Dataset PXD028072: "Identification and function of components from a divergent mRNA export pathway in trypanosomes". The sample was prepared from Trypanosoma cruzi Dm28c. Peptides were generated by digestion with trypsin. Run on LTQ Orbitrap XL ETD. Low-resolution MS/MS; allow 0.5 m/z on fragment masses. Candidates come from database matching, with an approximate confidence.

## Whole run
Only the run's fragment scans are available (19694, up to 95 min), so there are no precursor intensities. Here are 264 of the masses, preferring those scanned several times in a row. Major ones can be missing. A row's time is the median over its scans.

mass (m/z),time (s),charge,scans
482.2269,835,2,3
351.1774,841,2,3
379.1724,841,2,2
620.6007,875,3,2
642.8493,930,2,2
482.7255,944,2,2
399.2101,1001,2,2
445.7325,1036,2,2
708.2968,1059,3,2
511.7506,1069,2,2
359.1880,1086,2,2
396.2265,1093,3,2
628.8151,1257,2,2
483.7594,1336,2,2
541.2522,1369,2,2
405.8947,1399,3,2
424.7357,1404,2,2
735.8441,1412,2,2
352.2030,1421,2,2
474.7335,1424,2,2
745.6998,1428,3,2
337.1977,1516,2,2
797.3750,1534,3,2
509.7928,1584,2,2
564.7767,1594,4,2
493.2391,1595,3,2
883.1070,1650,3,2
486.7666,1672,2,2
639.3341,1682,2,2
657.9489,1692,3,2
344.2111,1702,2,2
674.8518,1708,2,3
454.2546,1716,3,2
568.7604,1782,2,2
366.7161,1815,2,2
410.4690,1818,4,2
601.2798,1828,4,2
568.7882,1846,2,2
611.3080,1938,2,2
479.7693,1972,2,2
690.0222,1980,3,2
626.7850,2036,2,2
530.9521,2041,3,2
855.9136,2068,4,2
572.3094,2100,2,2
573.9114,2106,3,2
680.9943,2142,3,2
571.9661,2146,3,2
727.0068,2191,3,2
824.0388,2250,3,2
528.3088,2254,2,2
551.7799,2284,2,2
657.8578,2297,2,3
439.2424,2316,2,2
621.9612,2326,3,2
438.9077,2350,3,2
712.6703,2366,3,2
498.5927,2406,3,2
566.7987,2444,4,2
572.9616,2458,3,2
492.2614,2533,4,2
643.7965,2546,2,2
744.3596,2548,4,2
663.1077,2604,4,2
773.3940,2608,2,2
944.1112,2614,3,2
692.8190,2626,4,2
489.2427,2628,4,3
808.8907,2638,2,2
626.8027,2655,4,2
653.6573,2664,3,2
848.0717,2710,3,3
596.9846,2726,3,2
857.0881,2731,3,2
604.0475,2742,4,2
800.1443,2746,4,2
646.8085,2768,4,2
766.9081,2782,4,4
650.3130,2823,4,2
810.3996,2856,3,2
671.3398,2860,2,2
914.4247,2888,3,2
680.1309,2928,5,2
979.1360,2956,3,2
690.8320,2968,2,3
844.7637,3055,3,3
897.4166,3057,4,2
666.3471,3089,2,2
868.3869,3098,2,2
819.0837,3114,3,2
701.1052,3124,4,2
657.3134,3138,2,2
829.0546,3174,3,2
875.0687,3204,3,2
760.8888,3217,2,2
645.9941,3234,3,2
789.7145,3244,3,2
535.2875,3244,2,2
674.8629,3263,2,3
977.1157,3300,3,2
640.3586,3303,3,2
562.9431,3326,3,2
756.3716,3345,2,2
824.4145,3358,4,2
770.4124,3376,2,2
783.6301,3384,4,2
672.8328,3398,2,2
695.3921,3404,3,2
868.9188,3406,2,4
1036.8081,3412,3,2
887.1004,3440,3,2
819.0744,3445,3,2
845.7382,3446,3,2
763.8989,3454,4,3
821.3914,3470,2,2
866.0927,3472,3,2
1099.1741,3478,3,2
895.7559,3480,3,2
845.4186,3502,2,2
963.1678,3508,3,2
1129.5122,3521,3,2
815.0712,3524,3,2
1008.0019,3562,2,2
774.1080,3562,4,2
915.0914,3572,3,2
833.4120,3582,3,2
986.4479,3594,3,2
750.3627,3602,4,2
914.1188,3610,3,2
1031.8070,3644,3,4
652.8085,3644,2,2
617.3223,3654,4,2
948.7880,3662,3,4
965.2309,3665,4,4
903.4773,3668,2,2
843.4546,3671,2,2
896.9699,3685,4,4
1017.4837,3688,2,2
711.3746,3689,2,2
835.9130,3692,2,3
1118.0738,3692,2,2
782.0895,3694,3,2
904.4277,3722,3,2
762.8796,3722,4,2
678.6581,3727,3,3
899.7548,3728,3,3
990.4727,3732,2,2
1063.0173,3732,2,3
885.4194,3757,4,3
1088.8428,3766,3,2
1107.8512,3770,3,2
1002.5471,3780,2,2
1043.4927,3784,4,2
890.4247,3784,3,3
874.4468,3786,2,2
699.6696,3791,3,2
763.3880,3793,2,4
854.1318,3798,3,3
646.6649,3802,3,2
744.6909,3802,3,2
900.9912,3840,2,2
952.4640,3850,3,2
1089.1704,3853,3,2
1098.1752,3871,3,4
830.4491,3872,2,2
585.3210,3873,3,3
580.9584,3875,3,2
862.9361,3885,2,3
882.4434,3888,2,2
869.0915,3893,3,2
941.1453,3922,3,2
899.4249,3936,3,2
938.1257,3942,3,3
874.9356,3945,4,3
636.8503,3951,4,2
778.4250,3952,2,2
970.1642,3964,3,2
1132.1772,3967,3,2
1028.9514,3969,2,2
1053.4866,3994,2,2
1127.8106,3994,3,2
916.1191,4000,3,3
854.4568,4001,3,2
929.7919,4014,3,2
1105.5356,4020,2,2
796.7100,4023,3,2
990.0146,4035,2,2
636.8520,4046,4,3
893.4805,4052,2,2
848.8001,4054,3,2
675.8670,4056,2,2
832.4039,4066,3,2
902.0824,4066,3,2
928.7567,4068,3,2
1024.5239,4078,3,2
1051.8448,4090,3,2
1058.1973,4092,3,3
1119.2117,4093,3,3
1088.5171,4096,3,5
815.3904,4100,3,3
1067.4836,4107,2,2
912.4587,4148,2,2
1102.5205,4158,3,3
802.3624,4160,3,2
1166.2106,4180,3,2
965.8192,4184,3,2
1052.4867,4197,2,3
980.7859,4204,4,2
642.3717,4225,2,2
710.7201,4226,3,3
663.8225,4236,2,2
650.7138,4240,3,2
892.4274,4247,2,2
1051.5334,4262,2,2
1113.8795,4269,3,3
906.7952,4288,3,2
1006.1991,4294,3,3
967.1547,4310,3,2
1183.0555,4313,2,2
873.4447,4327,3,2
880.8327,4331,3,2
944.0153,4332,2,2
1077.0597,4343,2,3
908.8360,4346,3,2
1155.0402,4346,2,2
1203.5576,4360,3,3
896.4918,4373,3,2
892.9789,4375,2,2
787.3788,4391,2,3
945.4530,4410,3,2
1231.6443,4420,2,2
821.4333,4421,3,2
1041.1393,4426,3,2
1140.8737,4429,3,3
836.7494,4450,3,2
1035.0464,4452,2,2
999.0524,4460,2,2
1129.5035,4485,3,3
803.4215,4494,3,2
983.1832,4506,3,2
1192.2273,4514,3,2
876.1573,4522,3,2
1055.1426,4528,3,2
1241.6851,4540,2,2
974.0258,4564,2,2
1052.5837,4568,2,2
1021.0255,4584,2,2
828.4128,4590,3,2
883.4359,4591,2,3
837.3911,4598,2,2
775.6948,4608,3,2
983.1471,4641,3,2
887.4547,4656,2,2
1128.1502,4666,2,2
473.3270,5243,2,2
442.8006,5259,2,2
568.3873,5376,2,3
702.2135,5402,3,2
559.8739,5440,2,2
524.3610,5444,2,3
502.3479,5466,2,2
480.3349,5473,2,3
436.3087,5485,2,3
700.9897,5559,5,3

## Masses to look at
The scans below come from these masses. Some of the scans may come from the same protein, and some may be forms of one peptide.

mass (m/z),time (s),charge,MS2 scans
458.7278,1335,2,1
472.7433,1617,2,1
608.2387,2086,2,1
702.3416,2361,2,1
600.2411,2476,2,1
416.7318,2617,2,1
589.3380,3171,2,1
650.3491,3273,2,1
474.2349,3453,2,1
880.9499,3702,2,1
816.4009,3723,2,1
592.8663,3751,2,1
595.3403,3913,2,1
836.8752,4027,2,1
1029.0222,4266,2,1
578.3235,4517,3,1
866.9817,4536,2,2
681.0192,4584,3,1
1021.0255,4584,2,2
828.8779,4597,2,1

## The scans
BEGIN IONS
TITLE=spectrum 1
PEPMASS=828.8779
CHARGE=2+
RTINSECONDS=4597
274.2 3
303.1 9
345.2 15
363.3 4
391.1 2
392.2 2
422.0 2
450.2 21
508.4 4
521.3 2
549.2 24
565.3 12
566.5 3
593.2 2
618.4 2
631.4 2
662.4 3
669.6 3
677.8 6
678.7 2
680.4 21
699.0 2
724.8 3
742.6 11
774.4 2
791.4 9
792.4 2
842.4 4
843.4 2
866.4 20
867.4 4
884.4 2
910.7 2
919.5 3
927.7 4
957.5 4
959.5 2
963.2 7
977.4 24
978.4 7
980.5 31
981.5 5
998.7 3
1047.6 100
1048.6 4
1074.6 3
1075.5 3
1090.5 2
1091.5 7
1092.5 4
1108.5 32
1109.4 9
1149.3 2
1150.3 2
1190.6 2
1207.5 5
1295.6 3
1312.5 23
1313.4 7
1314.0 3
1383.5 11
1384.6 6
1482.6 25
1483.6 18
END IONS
Labelled peaks:
274.2,y_2
303.1,b_2
345.2,y_3
450.2,b_3
508.4,y_4
549.2,b_4
565.3,y_5
566.5,y_5 isotope
662.4,y_6-H2O
677.8,y_11++
680.4,y_6
742.6,y_12++
774.4,b_6-NH3
791.4,b_6
792.4,b_6 isotope
866.4,y_7
867.4,y_7 isotope
959.5,b_7-H2O
977.4,b_7
978.4,b_7 isotope
980.5,y_8
981.5,y_8 isotope
1090.5,y_9-H2O
1091.5,y_9-NH3
1108.5,y_9
1109.4,y_9 isotope
1149.3,b_9
1190.6,y_10-NH3
1207.5,y_10
1295.6,b_10-NH3
1312.5,b_10
1313.4,b_10 isotope
1383.5,b_11
1384.6,b_11 isotope
1482.6,b_12
1483.6,b_12 isotope
Rank 1: (+42.01)-MEFVQNWDGYAVR
Confidence in the match: 99%

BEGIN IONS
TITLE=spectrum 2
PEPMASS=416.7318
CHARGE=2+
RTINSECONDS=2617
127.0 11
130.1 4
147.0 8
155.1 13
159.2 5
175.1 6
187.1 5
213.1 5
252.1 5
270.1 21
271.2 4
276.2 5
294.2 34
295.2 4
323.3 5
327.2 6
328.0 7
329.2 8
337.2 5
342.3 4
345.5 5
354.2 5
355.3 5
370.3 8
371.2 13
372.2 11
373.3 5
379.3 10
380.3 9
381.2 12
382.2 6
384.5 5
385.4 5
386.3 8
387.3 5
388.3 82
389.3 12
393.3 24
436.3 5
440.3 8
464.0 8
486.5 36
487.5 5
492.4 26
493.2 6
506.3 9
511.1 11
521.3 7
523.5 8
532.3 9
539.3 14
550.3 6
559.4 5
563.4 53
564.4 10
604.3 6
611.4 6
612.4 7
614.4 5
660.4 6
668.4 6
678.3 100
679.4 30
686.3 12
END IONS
Labelled peaks:
130.1,y_1-NH3
147.0,y_1
155.1,b_2
252.1,b_3-H2O
270.1,b_3
276.2,y_2-H2O
294.2,y_2
327.2,b_4
379.3,y_7-H2O++
388.3,y_7++
393.3,y_3
440.3,b_5
506.3,y_4
521.3,b_6-H2O
539.3,b_6
563.4,y_5
564.4,y_5 isotope
660.4,y_6-H2O
668.4,b_7-H2O
678.3,y_6
679.4,y_6 isotope
686.3,b_7
Rank 1: GPDGLVFK
Confidence in the match: 99%

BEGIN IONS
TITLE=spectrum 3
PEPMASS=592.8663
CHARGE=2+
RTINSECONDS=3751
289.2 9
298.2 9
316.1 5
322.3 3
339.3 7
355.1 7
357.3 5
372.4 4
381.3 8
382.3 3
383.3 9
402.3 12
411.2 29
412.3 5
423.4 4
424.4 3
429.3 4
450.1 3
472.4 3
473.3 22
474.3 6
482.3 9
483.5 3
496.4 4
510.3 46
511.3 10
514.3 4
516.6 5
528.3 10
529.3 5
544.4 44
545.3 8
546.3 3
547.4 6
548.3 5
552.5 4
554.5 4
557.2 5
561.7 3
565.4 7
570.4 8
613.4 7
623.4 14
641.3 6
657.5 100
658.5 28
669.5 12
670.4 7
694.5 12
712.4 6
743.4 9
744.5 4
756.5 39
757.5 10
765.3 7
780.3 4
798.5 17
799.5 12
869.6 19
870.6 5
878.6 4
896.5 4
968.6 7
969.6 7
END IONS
Labelled peaks:
289.2,y_3
298.2,b_3-H2O
316.1,b_3
402.3,y_4
411.2,b_4-H2O
412.3,b_4-H2O isotope
429.3,b_4
473.3,y_5
474.3,y_5 isotope
510.3,b_5-H2O
511.3,b_5-H2O isotope
528.3,b_5
544.4,y_6
545.3,y_6 isotope
613.4,a_6
623.4,b_6-H2O
657.5,y_7
658.5,y_7 isotope
694.5,b_7-H2O
712.4,b_7
756.5,y_8
757.5,y_8 isotope
869.6,y_9
870.6,y_9 isotope
878.6,b_9-H2O
896.5,b_9
968.6,y_10
Rank 1: ESVLVLAALAAK
Confidence in the match: 99%

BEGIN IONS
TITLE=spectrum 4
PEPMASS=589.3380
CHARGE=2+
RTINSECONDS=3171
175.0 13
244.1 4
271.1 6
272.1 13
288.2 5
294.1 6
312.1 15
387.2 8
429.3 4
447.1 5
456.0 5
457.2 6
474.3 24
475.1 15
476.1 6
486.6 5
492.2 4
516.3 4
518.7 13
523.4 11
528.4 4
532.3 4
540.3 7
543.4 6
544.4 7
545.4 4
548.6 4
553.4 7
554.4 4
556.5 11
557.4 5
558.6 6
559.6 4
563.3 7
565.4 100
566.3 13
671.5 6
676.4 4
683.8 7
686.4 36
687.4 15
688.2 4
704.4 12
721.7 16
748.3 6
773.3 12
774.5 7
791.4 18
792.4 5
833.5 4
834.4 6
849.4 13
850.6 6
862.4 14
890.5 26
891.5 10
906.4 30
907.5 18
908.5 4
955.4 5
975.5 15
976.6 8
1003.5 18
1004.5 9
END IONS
Labelled peaks: -
Rank 1: unidentified

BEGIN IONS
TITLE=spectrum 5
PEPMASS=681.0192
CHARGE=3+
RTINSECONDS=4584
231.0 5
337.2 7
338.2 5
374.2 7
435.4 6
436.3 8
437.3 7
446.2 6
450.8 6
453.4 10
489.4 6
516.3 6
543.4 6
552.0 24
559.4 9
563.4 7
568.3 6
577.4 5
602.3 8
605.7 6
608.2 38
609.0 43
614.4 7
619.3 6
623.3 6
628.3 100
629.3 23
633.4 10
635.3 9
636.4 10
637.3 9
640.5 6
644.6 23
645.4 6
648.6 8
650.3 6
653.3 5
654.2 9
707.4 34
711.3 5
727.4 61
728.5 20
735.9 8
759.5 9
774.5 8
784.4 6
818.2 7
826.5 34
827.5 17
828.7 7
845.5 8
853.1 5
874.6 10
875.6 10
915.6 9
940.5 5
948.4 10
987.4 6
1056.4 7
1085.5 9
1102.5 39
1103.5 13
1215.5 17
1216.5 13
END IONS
Labelled peaks:
516.3,b_9++
552.0,b_10++
608.2,b_11++
628.3,y_6
629.3,y_6 isotope
707.4,b_13++
727.4,y_7
728.5,y_7 isotope
784.4,b_15++
826.5,y_8
827.5,y_8 isotope
948.4,b_18++
1102.5,b_10
1103.5,b_10 isotope
1215.5,b_11
1216.5,b_11 isotope
Rank 1: DGMWQNIDAALVVPGDLVK
Confidence in the match: 90%

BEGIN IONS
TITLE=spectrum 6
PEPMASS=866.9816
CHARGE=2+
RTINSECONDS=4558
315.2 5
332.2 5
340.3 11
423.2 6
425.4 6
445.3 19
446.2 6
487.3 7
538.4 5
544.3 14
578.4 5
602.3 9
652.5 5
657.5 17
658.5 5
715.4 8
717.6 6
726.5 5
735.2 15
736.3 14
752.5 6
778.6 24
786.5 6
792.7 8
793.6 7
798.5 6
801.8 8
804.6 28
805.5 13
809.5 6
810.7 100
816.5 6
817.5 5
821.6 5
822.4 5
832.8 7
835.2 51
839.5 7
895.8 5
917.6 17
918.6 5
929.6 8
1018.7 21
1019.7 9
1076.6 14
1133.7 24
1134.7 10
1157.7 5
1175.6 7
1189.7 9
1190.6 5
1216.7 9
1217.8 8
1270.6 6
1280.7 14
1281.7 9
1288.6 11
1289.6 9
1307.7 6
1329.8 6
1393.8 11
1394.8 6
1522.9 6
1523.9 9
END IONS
Labelled peaks:
315.2,y_3-NH3
332.2,y_3
340.3,b_3
425.4,a_4
445.3,y_4
446.2,y_4 isotope
544.3,y_5
657.5,y_6
658.5,y_6 isotope
715.4,b_6
786.5,y_7-H2O
798.5,b_7-H2O
804.6,y_7
805.5,y_7 isotope
810.7,y_14++
816.5,b_7
917.6,y_8
918.6,y_8 isotope
929.6,b_8
1018.7,y_9
1019.7,y_9 isotope
1076.6,b_9
1133.7,y_10
1134.7,y_10 isotope
1189.7,b_10
1190.6,b_10 isotope
1270.6,b_11-H2O
1280.7,y_11
1281.7,y_11 isotope
1288.6,b_11
1289.6,b_11 isotope
1393.8,y_12
1394.8,y_12 isotope
1522.9,y_13
Rank 1: IPELM(+15.99)DTIFLVLQGK
Confidence in the match: 99%

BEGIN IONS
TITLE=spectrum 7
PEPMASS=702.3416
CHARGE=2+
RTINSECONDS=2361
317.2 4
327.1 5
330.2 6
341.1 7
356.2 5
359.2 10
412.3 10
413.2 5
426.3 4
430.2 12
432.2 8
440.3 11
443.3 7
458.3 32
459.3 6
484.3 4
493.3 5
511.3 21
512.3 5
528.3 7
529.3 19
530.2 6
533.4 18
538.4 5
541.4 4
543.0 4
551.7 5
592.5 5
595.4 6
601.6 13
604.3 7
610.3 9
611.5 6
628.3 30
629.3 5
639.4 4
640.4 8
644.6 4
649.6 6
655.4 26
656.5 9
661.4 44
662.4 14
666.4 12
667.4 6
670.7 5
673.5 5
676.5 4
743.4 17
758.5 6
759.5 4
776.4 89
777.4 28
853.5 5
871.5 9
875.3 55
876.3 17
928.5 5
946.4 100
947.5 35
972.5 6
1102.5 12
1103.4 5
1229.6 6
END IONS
Labelled peaks:
317.2,y_3
341.1,b_4-H2O
359.2,b_4
430.2,a_5
432.2,y_4
440.3,b_5-H2O
458.3,b_5
459.3,b_5 isotope
511.3,b_6-H2O
512.3,b_6-H2O isotope
529.3,b_6
530.2,b_6 isotope
533.4,y_5
601.6,y_13++
604.3,y_6
610.3,b_7-H2O
628.3,b_7
629.3,b_7 isotope
661.4,y_7
662.4,y_7 isotope
743.4,b_8
776.4,y_8
777.4,y_8 isotope
853.5,b_10-H2O
871.5,b_10
875.3,y_9
876.3,y_9 isotope
928.5,y_10-H2O
946.4,y_10
947.5,y_10 isotope
972.5,b_11
1102.5,y_12
1103.4,y_12 isotope
1229.6,b_14
Rank 1: SDVGVAVDGATDAAR
Confidence in the match: 99%

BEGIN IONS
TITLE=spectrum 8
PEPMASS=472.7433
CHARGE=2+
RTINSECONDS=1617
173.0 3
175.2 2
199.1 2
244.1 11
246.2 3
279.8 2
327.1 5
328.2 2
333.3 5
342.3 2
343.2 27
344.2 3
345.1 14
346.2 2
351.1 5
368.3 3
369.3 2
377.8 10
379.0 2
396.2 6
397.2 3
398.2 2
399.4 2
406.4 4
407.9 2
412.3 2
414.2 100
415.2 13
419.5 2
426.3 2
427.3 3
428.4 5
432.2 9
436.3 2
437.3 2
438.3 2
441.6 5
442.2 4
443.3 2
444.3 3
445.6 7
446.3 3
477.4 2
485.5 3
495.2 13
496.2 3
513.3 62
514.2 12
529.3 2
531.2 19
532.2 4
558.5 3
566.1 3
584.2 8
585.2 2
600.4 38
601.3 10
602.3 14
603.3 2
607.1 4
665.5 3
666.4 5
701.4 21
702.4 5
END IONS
Labelled peaks:
173.0,b_2
244.1,b_3
246.2,y_2
327.1,b_4-H2O
343.2,y_3
345.1,b_4
377.8,y_8-H2O++
414.2,y_4
432.2,b_5
513.3,y_5
514.2,y_5 isotope
531.2,b_6
532.2,b_6 isotope
584.2,b_7-H2O
585.2,b_7-H2O isotope
600.4,y_6
601.3,y_6 isotope
602.3,b_7
603.3,b_7 isotope
701.4,y_7
702.4,y_7 isotope
Rank 1: DGATSVAPAR
Confidence in the match: 99%

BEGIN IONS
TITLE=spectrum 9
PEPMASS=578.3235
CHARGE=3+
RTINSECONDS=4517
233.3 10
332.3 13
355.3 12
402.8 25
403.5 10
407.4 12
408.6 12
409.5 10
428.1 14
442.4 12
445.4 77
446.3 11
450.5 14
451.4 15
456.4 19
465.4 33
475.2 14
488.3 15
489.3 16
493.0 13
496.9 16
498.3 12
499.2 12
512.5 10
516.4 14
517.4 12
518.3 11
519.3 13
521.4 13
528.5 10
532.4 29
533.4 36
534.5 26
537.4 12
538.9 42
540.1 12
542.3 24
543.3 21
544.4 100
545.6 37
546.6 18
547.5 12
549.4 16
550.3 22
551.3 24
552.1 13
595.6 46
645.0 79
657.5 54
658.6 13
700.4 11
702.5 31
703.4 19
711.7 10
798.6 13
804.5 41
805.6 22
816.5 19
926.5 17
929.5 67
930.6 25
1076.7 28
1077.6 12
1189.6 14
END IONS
Same neutral mass as scan 6, at another charge. Recurring here: scan 6's b_8, b_9, b_10, y_3, y_4, y_5, y_6 and y_7.
Labelled peaks:
332.3,y_3
402.8,y_7++
445.4,y_4
446.3,y_4 isotope
456.4,b_8-H2O++
465.4,b_8++
538.9,b_9++
544.4,y_5
545.6,y_5 isotope
595.6,b_10++
645.0,b_11++
657.5,y_6
658.6,y_6 isotope
804.5,y_7
805.6,y_7 isotope
816.5,b_7
929.5,b_8
930.6,b_8 isotope
1076.7,b_9
1077.6,b_9 isotope
1189.6,b_10
Rank 1: IPELM(+15.99)DTIFLVLQGK
Confidence in the match: 90%

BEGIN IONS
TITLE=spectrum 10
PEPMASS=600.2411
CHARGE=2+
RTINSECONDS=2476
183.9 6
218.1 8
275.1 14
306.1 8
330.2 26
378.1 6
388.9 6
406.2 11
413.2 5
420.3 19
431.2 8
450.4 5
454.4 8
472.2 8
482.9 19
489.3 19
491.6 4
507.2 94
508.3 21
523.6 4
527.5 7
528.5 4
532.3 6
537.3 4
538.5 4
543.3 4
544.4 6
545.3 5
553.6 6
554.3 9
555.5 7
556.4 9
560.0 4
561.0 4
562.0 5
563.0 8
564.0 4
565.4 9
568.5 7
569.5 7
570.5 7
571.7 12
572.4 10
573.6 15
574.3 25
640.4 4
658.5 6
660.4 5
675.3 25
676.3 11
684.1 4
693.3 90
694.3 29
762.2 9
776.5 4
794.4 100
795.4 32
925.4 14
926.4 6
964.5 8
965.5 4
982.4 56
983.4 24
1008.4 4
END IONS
Labelled peaks:
218.1,b_2
275.1,b_3
306.1,y_2
378.1,a_4
406.2,b_4
420.3,y_3
454.4,y_7-H2O++
482.9,y_8-H2O++
489.3,y_4-H2O or b_5-H2O
507.2,y_4 or b_5
571.7,y_9++
675.3,b_6-H2O or y_5-H2O
693.3,y_5
694.3,y_5 isotope
776.5,y_6-H2O
794.4,y_6
795.4,y_6 isotope
925.4,y_7
926.4,y_7 isotope
964.5,y_8-H2O
982.4,y_8
983.4,y_8 isotope
1008.4,b_9-NH3
Rank 1: GC(+57.02)GMTWSNMR
Confidence in the match: 99%

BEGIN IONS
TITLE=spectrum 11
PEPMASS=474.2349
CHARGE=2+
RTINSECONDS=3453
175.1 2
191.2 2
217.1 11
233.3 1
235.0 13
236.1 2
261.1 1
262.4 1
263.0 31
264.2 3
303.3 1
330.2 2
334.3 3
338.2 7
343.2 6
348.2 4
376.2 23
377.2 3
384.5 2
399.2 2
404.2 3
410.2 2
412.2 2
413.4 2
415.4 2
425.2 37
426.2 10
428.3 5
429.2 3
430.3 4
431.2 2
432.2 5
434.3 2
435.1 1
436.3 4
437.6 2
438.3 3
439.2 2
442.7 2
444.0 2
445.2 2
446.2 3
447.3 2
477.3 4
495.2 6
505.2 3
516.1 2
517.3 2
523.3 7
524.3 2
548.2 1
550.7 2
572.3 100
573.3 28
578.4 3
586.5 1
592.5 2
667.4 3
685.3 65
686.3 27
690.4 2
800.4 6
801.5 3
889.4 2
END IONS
Labelled peaks:
235.0,a_2
263.0,b_2
338.2,y_2
343.2,y_5++
348.2,a_3
376.2,b_3
377.2,b_3 isotope
425.2,y_3
426.2,y_3 isotope
495.2,a_4
505.2,b_4-H2O
523.3,b_4
524.3,b_4 isotope
572.3,y_4
573.3,y_4 isotope
667.4,y_5-H2O
685.3,y_5
686.3,y_5 isotope
800.4,y_6
801.5,y_6 isotope
Rank 1: FDIFSYR
Confidence in the match: 99%

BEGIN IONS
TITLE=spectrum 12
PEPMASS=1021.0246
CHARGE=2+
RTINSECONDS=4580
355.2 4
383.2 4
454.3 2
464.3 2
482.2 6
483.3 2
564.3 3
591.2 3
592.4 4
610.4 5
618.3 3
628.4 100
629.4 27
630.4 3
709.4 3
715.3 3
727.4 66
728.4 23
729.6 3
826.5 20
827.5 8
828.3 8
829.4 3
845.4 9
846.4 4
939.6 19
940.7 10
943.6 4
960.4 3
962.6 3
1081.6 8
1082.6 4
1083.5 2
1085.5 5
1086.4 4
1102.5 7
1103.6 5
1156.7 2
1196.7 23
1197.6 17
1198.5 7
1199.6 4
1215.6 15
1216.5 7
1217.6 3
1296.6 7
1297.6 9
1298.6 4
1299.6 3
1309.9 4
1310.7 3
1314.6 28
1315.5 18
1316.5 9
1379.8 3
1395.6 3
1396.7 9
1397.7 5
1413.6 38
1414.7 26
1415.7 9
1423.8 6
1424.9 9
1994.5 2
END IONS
The same neutral mass as scan 5, at another charge and at about the same time. Shared peaks include scan 5's b_10, b_11, y_6, y_7 and y_8.
Labelled peaks:
610.4,y_6-H2O
618.3,b_5
628.4,y_6
629.4,y_6 isotope
709.4,y_7-H2O
715.3,b_6-NH3
727.4,y_7
728.4,y_7 isotope
826.5,y_8
827.5,y_8 isotope
845.4,b_7
846.4,b_7 isotope
939.6,y_9
940.7,y_9 isotope
960.4,b_8
1081.6,y_11
1082.6,y_11 isotope
1085.5,b_10-NH3
1086.4,b_10-NH3 isotope
1102.5,b_10
1103.6,b_10 isotope
1196.7,y_12
1197.6,y_12 isotope
1215.6,b_11
1216.5,b_11 isotope
1296.6,b_12-H2O
1297.6,b_12-NH3
1298.6,b_12-NH3 isotope
1309.9,y_13
1310.7,y_13 isotope
1314.6,b_12
1315.5,b_12 isotope
1395.6,b_13-H2O
1396.7,b_13-NH3
1397.7,b_13-NH3 isotope
1413.6,b_13
1414.7,b_13 isotope
1423.8,y_14
Rank 1: DGMWQNIDAALVVPGDLVK
Confidence in the match: 90%

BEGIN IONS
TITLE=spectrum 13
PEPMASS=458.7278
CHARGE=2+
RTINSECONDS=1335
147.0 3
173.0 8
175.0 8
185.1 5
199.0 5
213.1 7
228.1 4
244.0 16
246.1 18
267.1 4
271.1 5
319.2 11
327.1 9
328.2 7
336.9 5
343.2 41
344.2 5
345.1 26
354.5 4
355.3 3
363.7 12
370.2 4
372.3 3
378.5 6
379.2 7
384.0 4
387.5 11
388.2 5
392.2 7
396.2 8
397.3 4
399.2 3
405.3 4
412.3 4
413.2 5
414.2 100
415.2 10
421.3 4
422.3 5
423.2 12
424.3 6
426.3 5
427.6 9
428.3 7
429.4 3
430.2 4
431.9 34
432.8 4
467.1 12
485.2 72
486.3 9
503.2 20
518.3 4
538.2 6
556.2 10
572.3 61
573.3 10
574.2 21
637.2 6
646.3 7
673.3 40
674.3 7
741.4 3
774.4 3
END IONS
Labelled peaks:
173.0,b_2
175.0,y_1
228.1,y_2-H2O
244.0,b_3
246.1,y_2
327.1,b_4-H2O
343.2,y_3
345.1,b_4
363.7,y_8-H2O++
396.2,y_4-H2O
414.2,y_4
415.2,y_4 isotope
485.2,y_5
486.3,y_5 isotope
503.2,b_6
556.2,b_7-H2O
572.3,y_6
573.3,y_6 isotope
574.2,b_7
673.3,y_7
674.3,y_7 isotope
Rank 1: DGATSAAPAR
Confidence in the match: 99%

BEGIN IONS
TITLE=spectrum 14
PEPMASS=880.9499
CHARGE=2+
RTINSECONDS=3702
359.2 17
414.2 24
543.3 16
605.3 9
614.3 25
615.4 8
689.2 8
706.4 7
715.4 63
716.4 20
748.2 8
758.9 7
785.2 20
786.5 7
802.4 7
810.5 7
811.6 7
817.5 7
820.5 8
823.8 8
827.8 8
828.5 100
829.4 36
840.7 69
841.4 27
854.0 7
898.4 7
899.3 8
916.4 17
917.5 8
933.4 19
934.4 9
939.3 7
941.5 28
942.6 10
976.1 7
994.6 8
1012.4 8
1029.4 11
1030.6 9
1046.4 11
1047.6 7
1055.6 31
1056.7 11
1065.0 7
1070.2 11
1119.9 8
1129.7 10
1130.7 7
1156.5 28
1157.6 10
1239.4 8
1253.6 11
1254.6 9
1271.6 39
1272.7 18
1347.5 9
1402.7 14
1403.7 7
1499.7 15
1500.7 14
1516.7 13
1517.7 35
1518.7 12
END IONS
Labelled peaks:
359.2,b_3
414.2,y_4
543.3,y_5
605.3,b_5
614.3,y_6
615.4,y_6 isotope
689.2,b_6-NH3
706.4,b_6
715.4,y_7
716.4,y_7 isotope
758.9,y_14++
802.4,b_7-H2O
810.5,y_8-H2O
820.5,b_7
828.5,y_8
829.4,y_8 isotope
916.4,b_8-NH3
917.5,b_8-NH3 isotope
933.4,b_8
934.4,b_8 isotope
941.5,y_9
942.6,y_9 isotope
1029.4,b_9-NH3
1030.6,b_9-NH3 isotope
1046.4,b_9
1055.6,y_10
1056.7,y_10 isotope
1156.5,y_11
1157.6,y_11 isotope
1253.6,y_12-H2O
1271.6,y_12
1272.7,y_12 isotope
1347.5,b_12
1402.7,y_13
1403.7,y_13 isotope
1499.7,b_14-H2O or y_14-NH3
1516.7,y_14
1517.7,b_14
1518.7,b_14 isotope
Rank 1: MLNMDTNILTAEGLPK
Confidence in the match: 99%

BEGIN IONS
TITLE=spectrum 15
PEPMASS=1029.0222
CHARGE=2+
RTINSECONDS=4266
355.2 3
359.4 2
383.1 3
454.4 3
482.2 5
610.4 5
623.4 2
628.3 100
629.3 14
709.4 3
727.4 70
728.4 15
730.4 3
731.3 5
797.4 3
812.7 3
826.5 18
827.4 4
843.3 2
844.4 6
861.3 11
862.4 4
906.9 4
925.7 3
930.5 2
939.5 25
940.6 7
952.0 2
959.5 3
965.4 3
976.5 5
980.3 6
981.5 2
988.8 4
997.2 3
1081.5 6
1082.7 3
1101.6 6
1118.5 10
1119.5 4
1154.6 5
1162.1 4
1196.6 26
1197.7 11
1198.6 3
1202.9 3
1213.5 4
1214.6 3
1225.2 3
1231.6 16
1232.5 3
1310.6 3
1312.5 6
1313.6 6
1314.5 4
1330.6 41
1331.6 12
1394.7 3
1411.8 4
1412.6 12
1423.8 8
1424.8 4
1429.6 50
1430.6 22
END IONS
Relative to scan 5, this peptide measures about 15.99 Da heavier. Recurring here: scan 5's y_6, y_7 and y_8. Moved by the same mass: scan 5's b_10 to 1118.5, b_11 to 1231.6.
Labelled peaks:
359.4,y_3
610.4,y_6-H2O
628.3,y_6
629.3,y_6 isotope
709.4,y_7-H2O
727.4,y_7
728.4,y_7 isotope
731.3,b_6-NH3
826.5,y_8
827.4,y_8 isotope
843.3,b_7-H2O
844.4,b_7-NH3
861.3,b_7
862.4,b_7 isotope
939.5,y_9
940.6,y_9 isotope
976.5,b_8
1081.5,y_11
1082.7,y_11 isotope
1118.5,b_10
1119.5,b_10 isotope
1196.6,y_12
1197.7,y_12 isotope
1213.5,b_11-H2O
1231.6,b_11
1232.5,b_11 isotope
1312.5,b_12-H2O
1313.6,b_12-NH3
1314.5,b_12-NH3 isotope
1330.6,b_12
1331.6,b_12 isotope
1411.8,b_13-H2O
1412.6,b_13-NH3
1423.8,y_14
1424.8,y_14 isotope
1429.6,b_13
1430.6,b_13 isotope
Rank 1: DGM(+15.99)WQNIDAALVVPGDLVK
Confidence in the match: 90%

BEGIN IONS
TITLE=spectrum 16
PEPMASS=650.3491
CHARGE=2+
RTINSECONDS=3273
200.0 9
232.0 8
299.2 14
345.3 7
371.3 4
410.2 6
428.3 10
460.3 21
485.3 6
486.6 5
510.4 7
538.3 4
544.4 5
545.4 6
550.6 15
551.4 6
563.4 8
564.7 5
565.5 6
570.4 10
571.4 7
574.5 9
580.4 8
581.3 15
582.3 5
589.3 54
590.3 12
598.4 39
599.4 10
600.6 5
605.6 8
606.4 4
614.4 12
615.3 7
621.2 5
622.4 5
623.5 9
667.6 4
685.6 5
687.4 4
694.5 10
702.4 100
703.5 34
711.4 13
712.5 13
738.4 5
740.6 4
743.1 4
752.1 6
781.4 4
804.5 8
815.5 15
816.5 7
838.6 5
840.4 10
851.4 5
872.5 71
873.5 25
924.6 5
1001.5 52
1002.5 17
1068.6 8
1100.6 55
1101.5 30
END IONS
Labelled peaks:
200.0,b_2
232.0,y_2
299.2,b_3
345.3,y_3
410.2,b_4-H2O
428.3,b_4
460.3,y_4
485.3,b_5
580.4,b_6-H2O
581.3,b_6-NH3
582.3,b_6-NH3 isotope
589.3,y_5
590.3,y_5 isotope
598.4,b_6
599.4,b_6 isotope
694.5,b_7-NH3
702.4,y_6
703.5,y_6 isotope
711.4,b_7
815.5,y_7
816.5,y_7 isotope
840.4,b_8
872.5,y_8
873.5,y_8 isotope
1001.5,y_9
1002.5,y_9 isotope
1068.6,b_10
1100.6,y_10
1101.5,y_10 isotope
Rank 1: AQVEGIIEDLGR
Confidence in the match: 99%

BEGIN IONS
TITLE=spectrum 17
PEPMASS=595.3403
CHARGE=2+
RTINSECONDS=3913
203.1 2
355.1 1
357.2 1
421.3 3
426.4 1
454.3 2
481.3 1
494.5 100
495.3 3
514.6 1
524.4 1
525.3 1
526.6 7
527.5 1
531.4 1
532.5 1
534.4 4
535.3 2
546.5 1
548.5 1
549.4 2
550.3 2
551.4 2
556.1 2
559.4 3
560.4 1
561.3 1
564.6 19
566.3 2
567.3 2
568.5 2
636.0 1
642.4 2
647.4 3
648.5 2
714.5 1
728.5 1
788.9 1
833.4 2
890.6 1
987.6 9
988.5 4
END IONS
Labelled peaks:
421.3,y_3
494.5,y_8++
534.4,y_4
647.4,y_5
987.6,y_8
988.5,y_8 isotope
Rank 1: TTPGWLIFVR
Confidence in the match: 99%

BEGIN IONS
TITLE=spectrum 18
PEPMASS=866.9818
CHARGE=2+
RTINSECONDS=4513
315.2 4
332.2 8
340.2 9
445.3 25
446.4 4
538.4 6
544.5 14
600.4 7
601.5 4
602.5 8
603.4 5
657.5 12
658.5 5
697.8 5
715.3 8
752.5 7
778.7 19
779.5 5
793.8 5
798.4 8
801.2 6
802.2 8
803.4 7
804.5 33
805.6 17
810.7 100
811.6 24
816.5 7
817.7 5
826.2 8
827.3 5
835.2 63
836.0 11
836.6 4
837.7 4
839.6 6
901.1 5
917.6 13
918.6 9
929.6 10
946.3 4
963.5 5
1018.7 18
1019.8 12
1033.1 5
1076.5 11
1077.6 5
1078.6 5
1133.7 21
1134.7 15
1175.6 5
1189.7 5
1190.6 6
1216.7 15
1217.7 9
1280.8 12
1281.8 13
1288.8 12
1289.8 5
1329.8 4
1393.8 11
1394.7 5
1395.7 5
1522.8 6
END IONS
Same neutral mass as scan 9, in a different charge state and at about the same time. Shared peaks include that scan's b_8, b_9, b_10, y_3, y_4, y_5, y_6 and y_7.
Labelled peaks:
315.2,y_3-NH3
332.2,y_3
340.2,b_3
445.3,y_4
446.4,y_4 isotope
544.5,y_5
600.4,b_5
657.5,y_6
658.5,y_6 isotope
715.3,b_6
798.4,b_7-H2O
804.5,y_7
805.6,y_7 isotope
810.7,y_14++
816.5,b_7
917.6,y_8
918.6,y_8 isotope
929.6,b_8
1018.7,y_9
1019.8,y_9 isotope
1076.5,b_9
1077.6,b_9 isotope
1133.7,y_10
1134.7,y_10 isotope
1189.7,b_10
1280.8,y_11
1288.8,b_11
1289.8,b_11 isotope
1393.8,y_12
1394.7,y_12 isotope
1522.8,y_13
Rank 1: IPELM(+15.99)DTIFLVLQGK
Confidence in the match: 99%

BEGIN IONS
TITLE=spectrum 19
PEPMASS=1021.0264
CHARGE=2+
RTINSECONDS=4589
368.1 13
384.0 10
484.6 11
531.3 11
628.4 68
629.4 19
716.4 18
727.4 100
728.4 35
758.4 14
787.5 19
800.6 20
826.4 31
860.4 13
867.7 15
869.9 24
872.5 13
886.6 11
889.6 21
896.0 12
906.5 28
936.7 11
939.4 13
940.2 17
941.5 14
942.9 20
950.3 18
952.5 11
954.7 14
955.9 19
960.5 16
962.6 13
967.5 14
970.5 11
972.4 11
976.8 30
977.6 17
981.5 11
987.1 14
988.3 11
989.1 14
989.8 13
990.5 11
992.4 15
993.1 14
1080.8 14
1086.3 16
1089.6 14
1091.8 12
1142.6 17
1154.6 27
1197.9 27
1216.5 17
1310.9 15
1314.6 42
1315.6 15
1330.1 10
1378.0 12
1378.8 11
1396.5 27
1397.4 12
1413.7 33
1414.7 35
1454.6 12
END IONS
The same neutral mass as scan 5, at another charge and at about the same time. The peaks in common include that scan's y_6, y_7 and y_8.
Labelled peaks:
531.3,y_5
628.4,y_6
629.4,y_6 isotope
727.4,y_7
728.4,y_7 isotope
826.4,y_8
939.4,y_9
960.5,b_8
1314.6,b_12
1315.6,b_12 isotope
1413.7,b_13
1414.7,b_13 isotope
Rank 1: DGMWQNIDAALVVPGDLVK
Confidence in the match: 90%

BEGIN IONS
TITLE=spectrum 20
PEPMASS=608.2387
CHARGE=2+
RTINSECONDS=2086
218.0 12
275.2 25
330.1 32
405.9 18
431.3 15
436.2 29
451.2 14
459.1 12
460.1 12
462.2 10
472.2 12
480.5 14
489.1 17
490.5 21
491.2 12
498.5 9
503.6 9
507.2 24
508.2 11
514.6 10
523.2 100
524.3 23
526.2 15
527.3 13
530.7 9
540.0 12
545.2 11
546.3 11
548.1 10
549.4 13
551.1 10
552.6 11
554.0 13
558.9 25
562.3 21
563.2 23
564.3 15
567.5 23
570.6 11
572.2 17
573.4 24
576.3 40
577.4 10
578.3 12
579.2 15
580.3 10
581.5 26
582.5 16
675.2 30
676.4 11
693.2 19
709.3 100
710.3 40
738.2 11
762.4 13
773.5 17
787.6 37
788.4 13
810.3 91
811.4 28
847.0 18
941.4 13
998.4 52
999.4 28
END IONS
Against scan 10, the neutral mass is about 16.00 Da heavier. Recurring here: that scan's b_2 and b_3. Moved by the same mass: that scan's y_3 to 436.2, y_5 to 709.3, y_6 to 810.3, y_7 to 941.4, y_8 to 998.4.
Labelled peaks:
218.0,b_2
275.2,b_3
436.2,y_3
489.1,b_5-H2O
507.2,b_5
508.2,b_5 isotope
523.2,y_4
524.3,y_4 isotope
675.2,b_6-H2O
676.4,b_6-H2O isotope
693.2,b_6
709.3,y_5
710.3,y_5 isotope
810.3,y_6
811.4,y_6 isotope
941.4,y_7
998.4,y_8
999.4,y_8 isotope
Rank 1: GC(+57.02)GMTWSNM(+15.99)R
Confidence in the match: 99%

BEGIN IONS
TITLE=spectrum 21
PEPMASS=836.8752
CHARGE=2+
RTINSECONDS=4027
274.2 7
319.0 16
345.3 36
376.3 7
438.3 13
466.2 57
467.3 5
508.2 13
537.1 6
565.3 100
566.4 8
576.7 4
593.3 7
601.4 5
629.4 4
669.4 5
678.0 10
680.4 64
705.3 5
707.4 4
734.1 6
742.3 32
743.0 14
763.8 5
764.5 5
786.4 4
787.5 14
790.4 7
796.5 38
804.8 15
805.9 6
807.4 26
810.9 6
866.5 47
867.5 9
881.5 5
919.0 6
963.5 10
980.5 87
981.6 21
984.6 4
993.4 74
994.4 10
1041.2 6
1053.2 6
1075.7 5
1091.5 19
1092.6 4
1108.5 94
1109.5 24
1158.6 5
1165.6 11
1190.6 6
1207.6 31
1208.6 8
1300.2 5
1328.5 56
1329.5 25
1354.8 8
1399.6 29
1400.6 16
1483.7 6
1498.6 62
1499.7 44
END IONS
Compared with scan 1, this peptide measures about 15.99 Da heavier. Shared peaks include that scan's y_3, y_4, y_6, y_7, y_8, y_10, y_11++ and y_12++. Moved by the same mass: scan 1's b_2 to 319.0, b_3 to 466.2, b_6 to 807.4, b_7 to 993.4, b_9 to 1165.6.
Labelled peaks:
274.2,y_2
319.0,b_2
345.3,y_3
438.3,a_3
466.2,b_3
467.3,b_3 isotope
508.2,y_4
537.1,a_4
565.3,b_4 or y_5
678.0,y_11++
680.4,y_6
742.3,y_12++
790.4,b_6-NH3
807.4,b_6
866.5,y_7
867.5,y_7 isotope
963.5,y_8-NH3
980.5,y_8
981.6,y_8 isotope
993.4,b_7
994.4,b_7 isotope
1091.5,b_8-NH3 or y_9-NH3
1108.5,y_9 or b_8
1165.6,b_9
1190.6,y_10-NH3
1207.6,y_10
1208.6,y_10 isotope
1328.5,b_10
1329.5,b_10 isotope
1354.8,y_11
1399.6,b_11
1400.6,b_11 isotope
1483.7,y_12
1498.6,b_12
1499.7,b_12 isotope
Rank 1: (+42.01)-M(+15.99)EFVQNWDGYAVR
Confidence in the match: 99%

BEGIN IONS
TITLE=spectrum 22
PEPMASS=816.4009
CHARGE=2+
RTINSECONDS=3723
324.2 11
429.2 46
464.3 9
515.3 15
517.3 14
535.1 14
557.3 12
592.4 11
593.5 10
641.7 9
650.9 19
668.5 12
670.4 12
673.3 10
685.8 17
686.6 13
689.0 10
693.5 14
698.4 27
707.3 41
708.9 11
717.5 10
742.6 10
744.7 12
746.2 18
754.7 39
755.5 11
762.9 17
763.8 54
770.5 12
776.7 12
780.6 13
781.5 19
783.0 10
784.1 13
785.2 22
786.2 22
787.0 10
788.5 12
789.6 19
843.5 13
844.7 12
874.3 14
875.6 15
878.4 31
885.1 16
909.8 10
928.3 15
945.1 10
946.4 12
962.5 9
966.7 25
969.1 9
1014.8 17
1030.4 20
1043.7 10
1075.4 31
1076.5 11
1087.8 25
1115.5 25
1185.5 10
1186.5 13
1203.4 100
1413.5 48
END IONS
Labelled peaks:
429.2,y_4
517.3,b_6
557.3,y_5
928.3,b_10-H2O
946.4,b_10
1075.4,b_11
1076.5,b_11 isotope
1115.5,y_10
1185.5,b_12-H2O
1186.5,y_11
1203.4,b_12
1413.5,b_14
Rank 1: GMSLGATDNVEQPLLS
Confidence in the match: 99%

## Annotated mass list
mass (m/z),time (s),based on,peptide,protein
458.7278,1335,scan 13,DGATSAAPAR,a variant or close relative of ELO1
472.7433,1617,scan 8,DGATSVAPAR,ELO1
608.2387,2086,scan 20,GC(+57.02)GMTWSNM(+15.99)R,ELO1
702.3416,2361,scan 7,SDVGVAVDGATDAAR,Plasma membrane ATPase (V5BDL7)
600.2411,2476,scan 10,GC(+57.02)GMTWSNMR,ELO1
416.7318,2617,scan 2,GPDGLVFK,Plasma membrane ATPase (V5BDL7)
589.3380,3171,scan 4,no label,-
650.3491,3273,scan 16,AQVEGIIEDLGR,Plasma membrane ATPase (V5BDL7)
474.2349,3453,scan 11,FDIFSYR,Plasma membrane ATPase (V5BDL7)
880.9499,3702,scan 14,MLNMDTNILTAEGLPK,Plasma membrane ATPase (V5BDL7)
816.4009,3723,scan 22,GMSLGATDNVEQPLLS,Plasma membrane ATPase (V5BDL7)
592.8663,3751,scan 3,ESVLVLAALAAK,Plasma membrane ATPase (V5BDL7)
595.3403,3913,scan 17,TTPGWLIFVR,Plasma membrane ATPase (V5BDL7)
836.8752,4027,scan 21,(+42.01)-M(+15.99)EFVQNWDGYAVR,ELO1
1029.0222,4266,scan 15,DGM(+15.99)WQNIDAALVVPGDLVK,Plasma membrane ATPase (V5BDL7)
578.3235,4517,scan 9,IPELM(+15.99)DTIFLVLQGK,ELO1
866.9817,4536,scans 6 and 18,IPELM(+15.99)DTIFLVLQGK,ELO1
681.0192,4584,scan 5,DGMWQNIDAALVVPGDLVK,Plasma membrane ATPase (V5BDL7)
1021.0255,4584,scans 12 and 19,DGMWQNIDAALVVPGDLVK,Plasma membrane ATPase (V5BDL7)
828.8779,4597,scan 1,(+42.01)-MEFVQNWDGYAVR,ELO1

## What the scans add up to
- Scans 1, 6, 8, 9, 10, 13, 18, 20 and 21: 5 peptides of Fatty acid elongase 1 (ELO1, Q4DUK7) or of its close relatives.
- Scans 2, 3, 5, 7, 11, 12, 14, 15, 16, 17, 19 and 22: 9 peptides of Plasma membrane ATPase (TCDM_05654, V5BDL7). These scans cover residues 47-56, 123-141, 341-352, 398-405, 426-437, 501-516, 582-596, 856-862 and 883-898 of its 898 residues.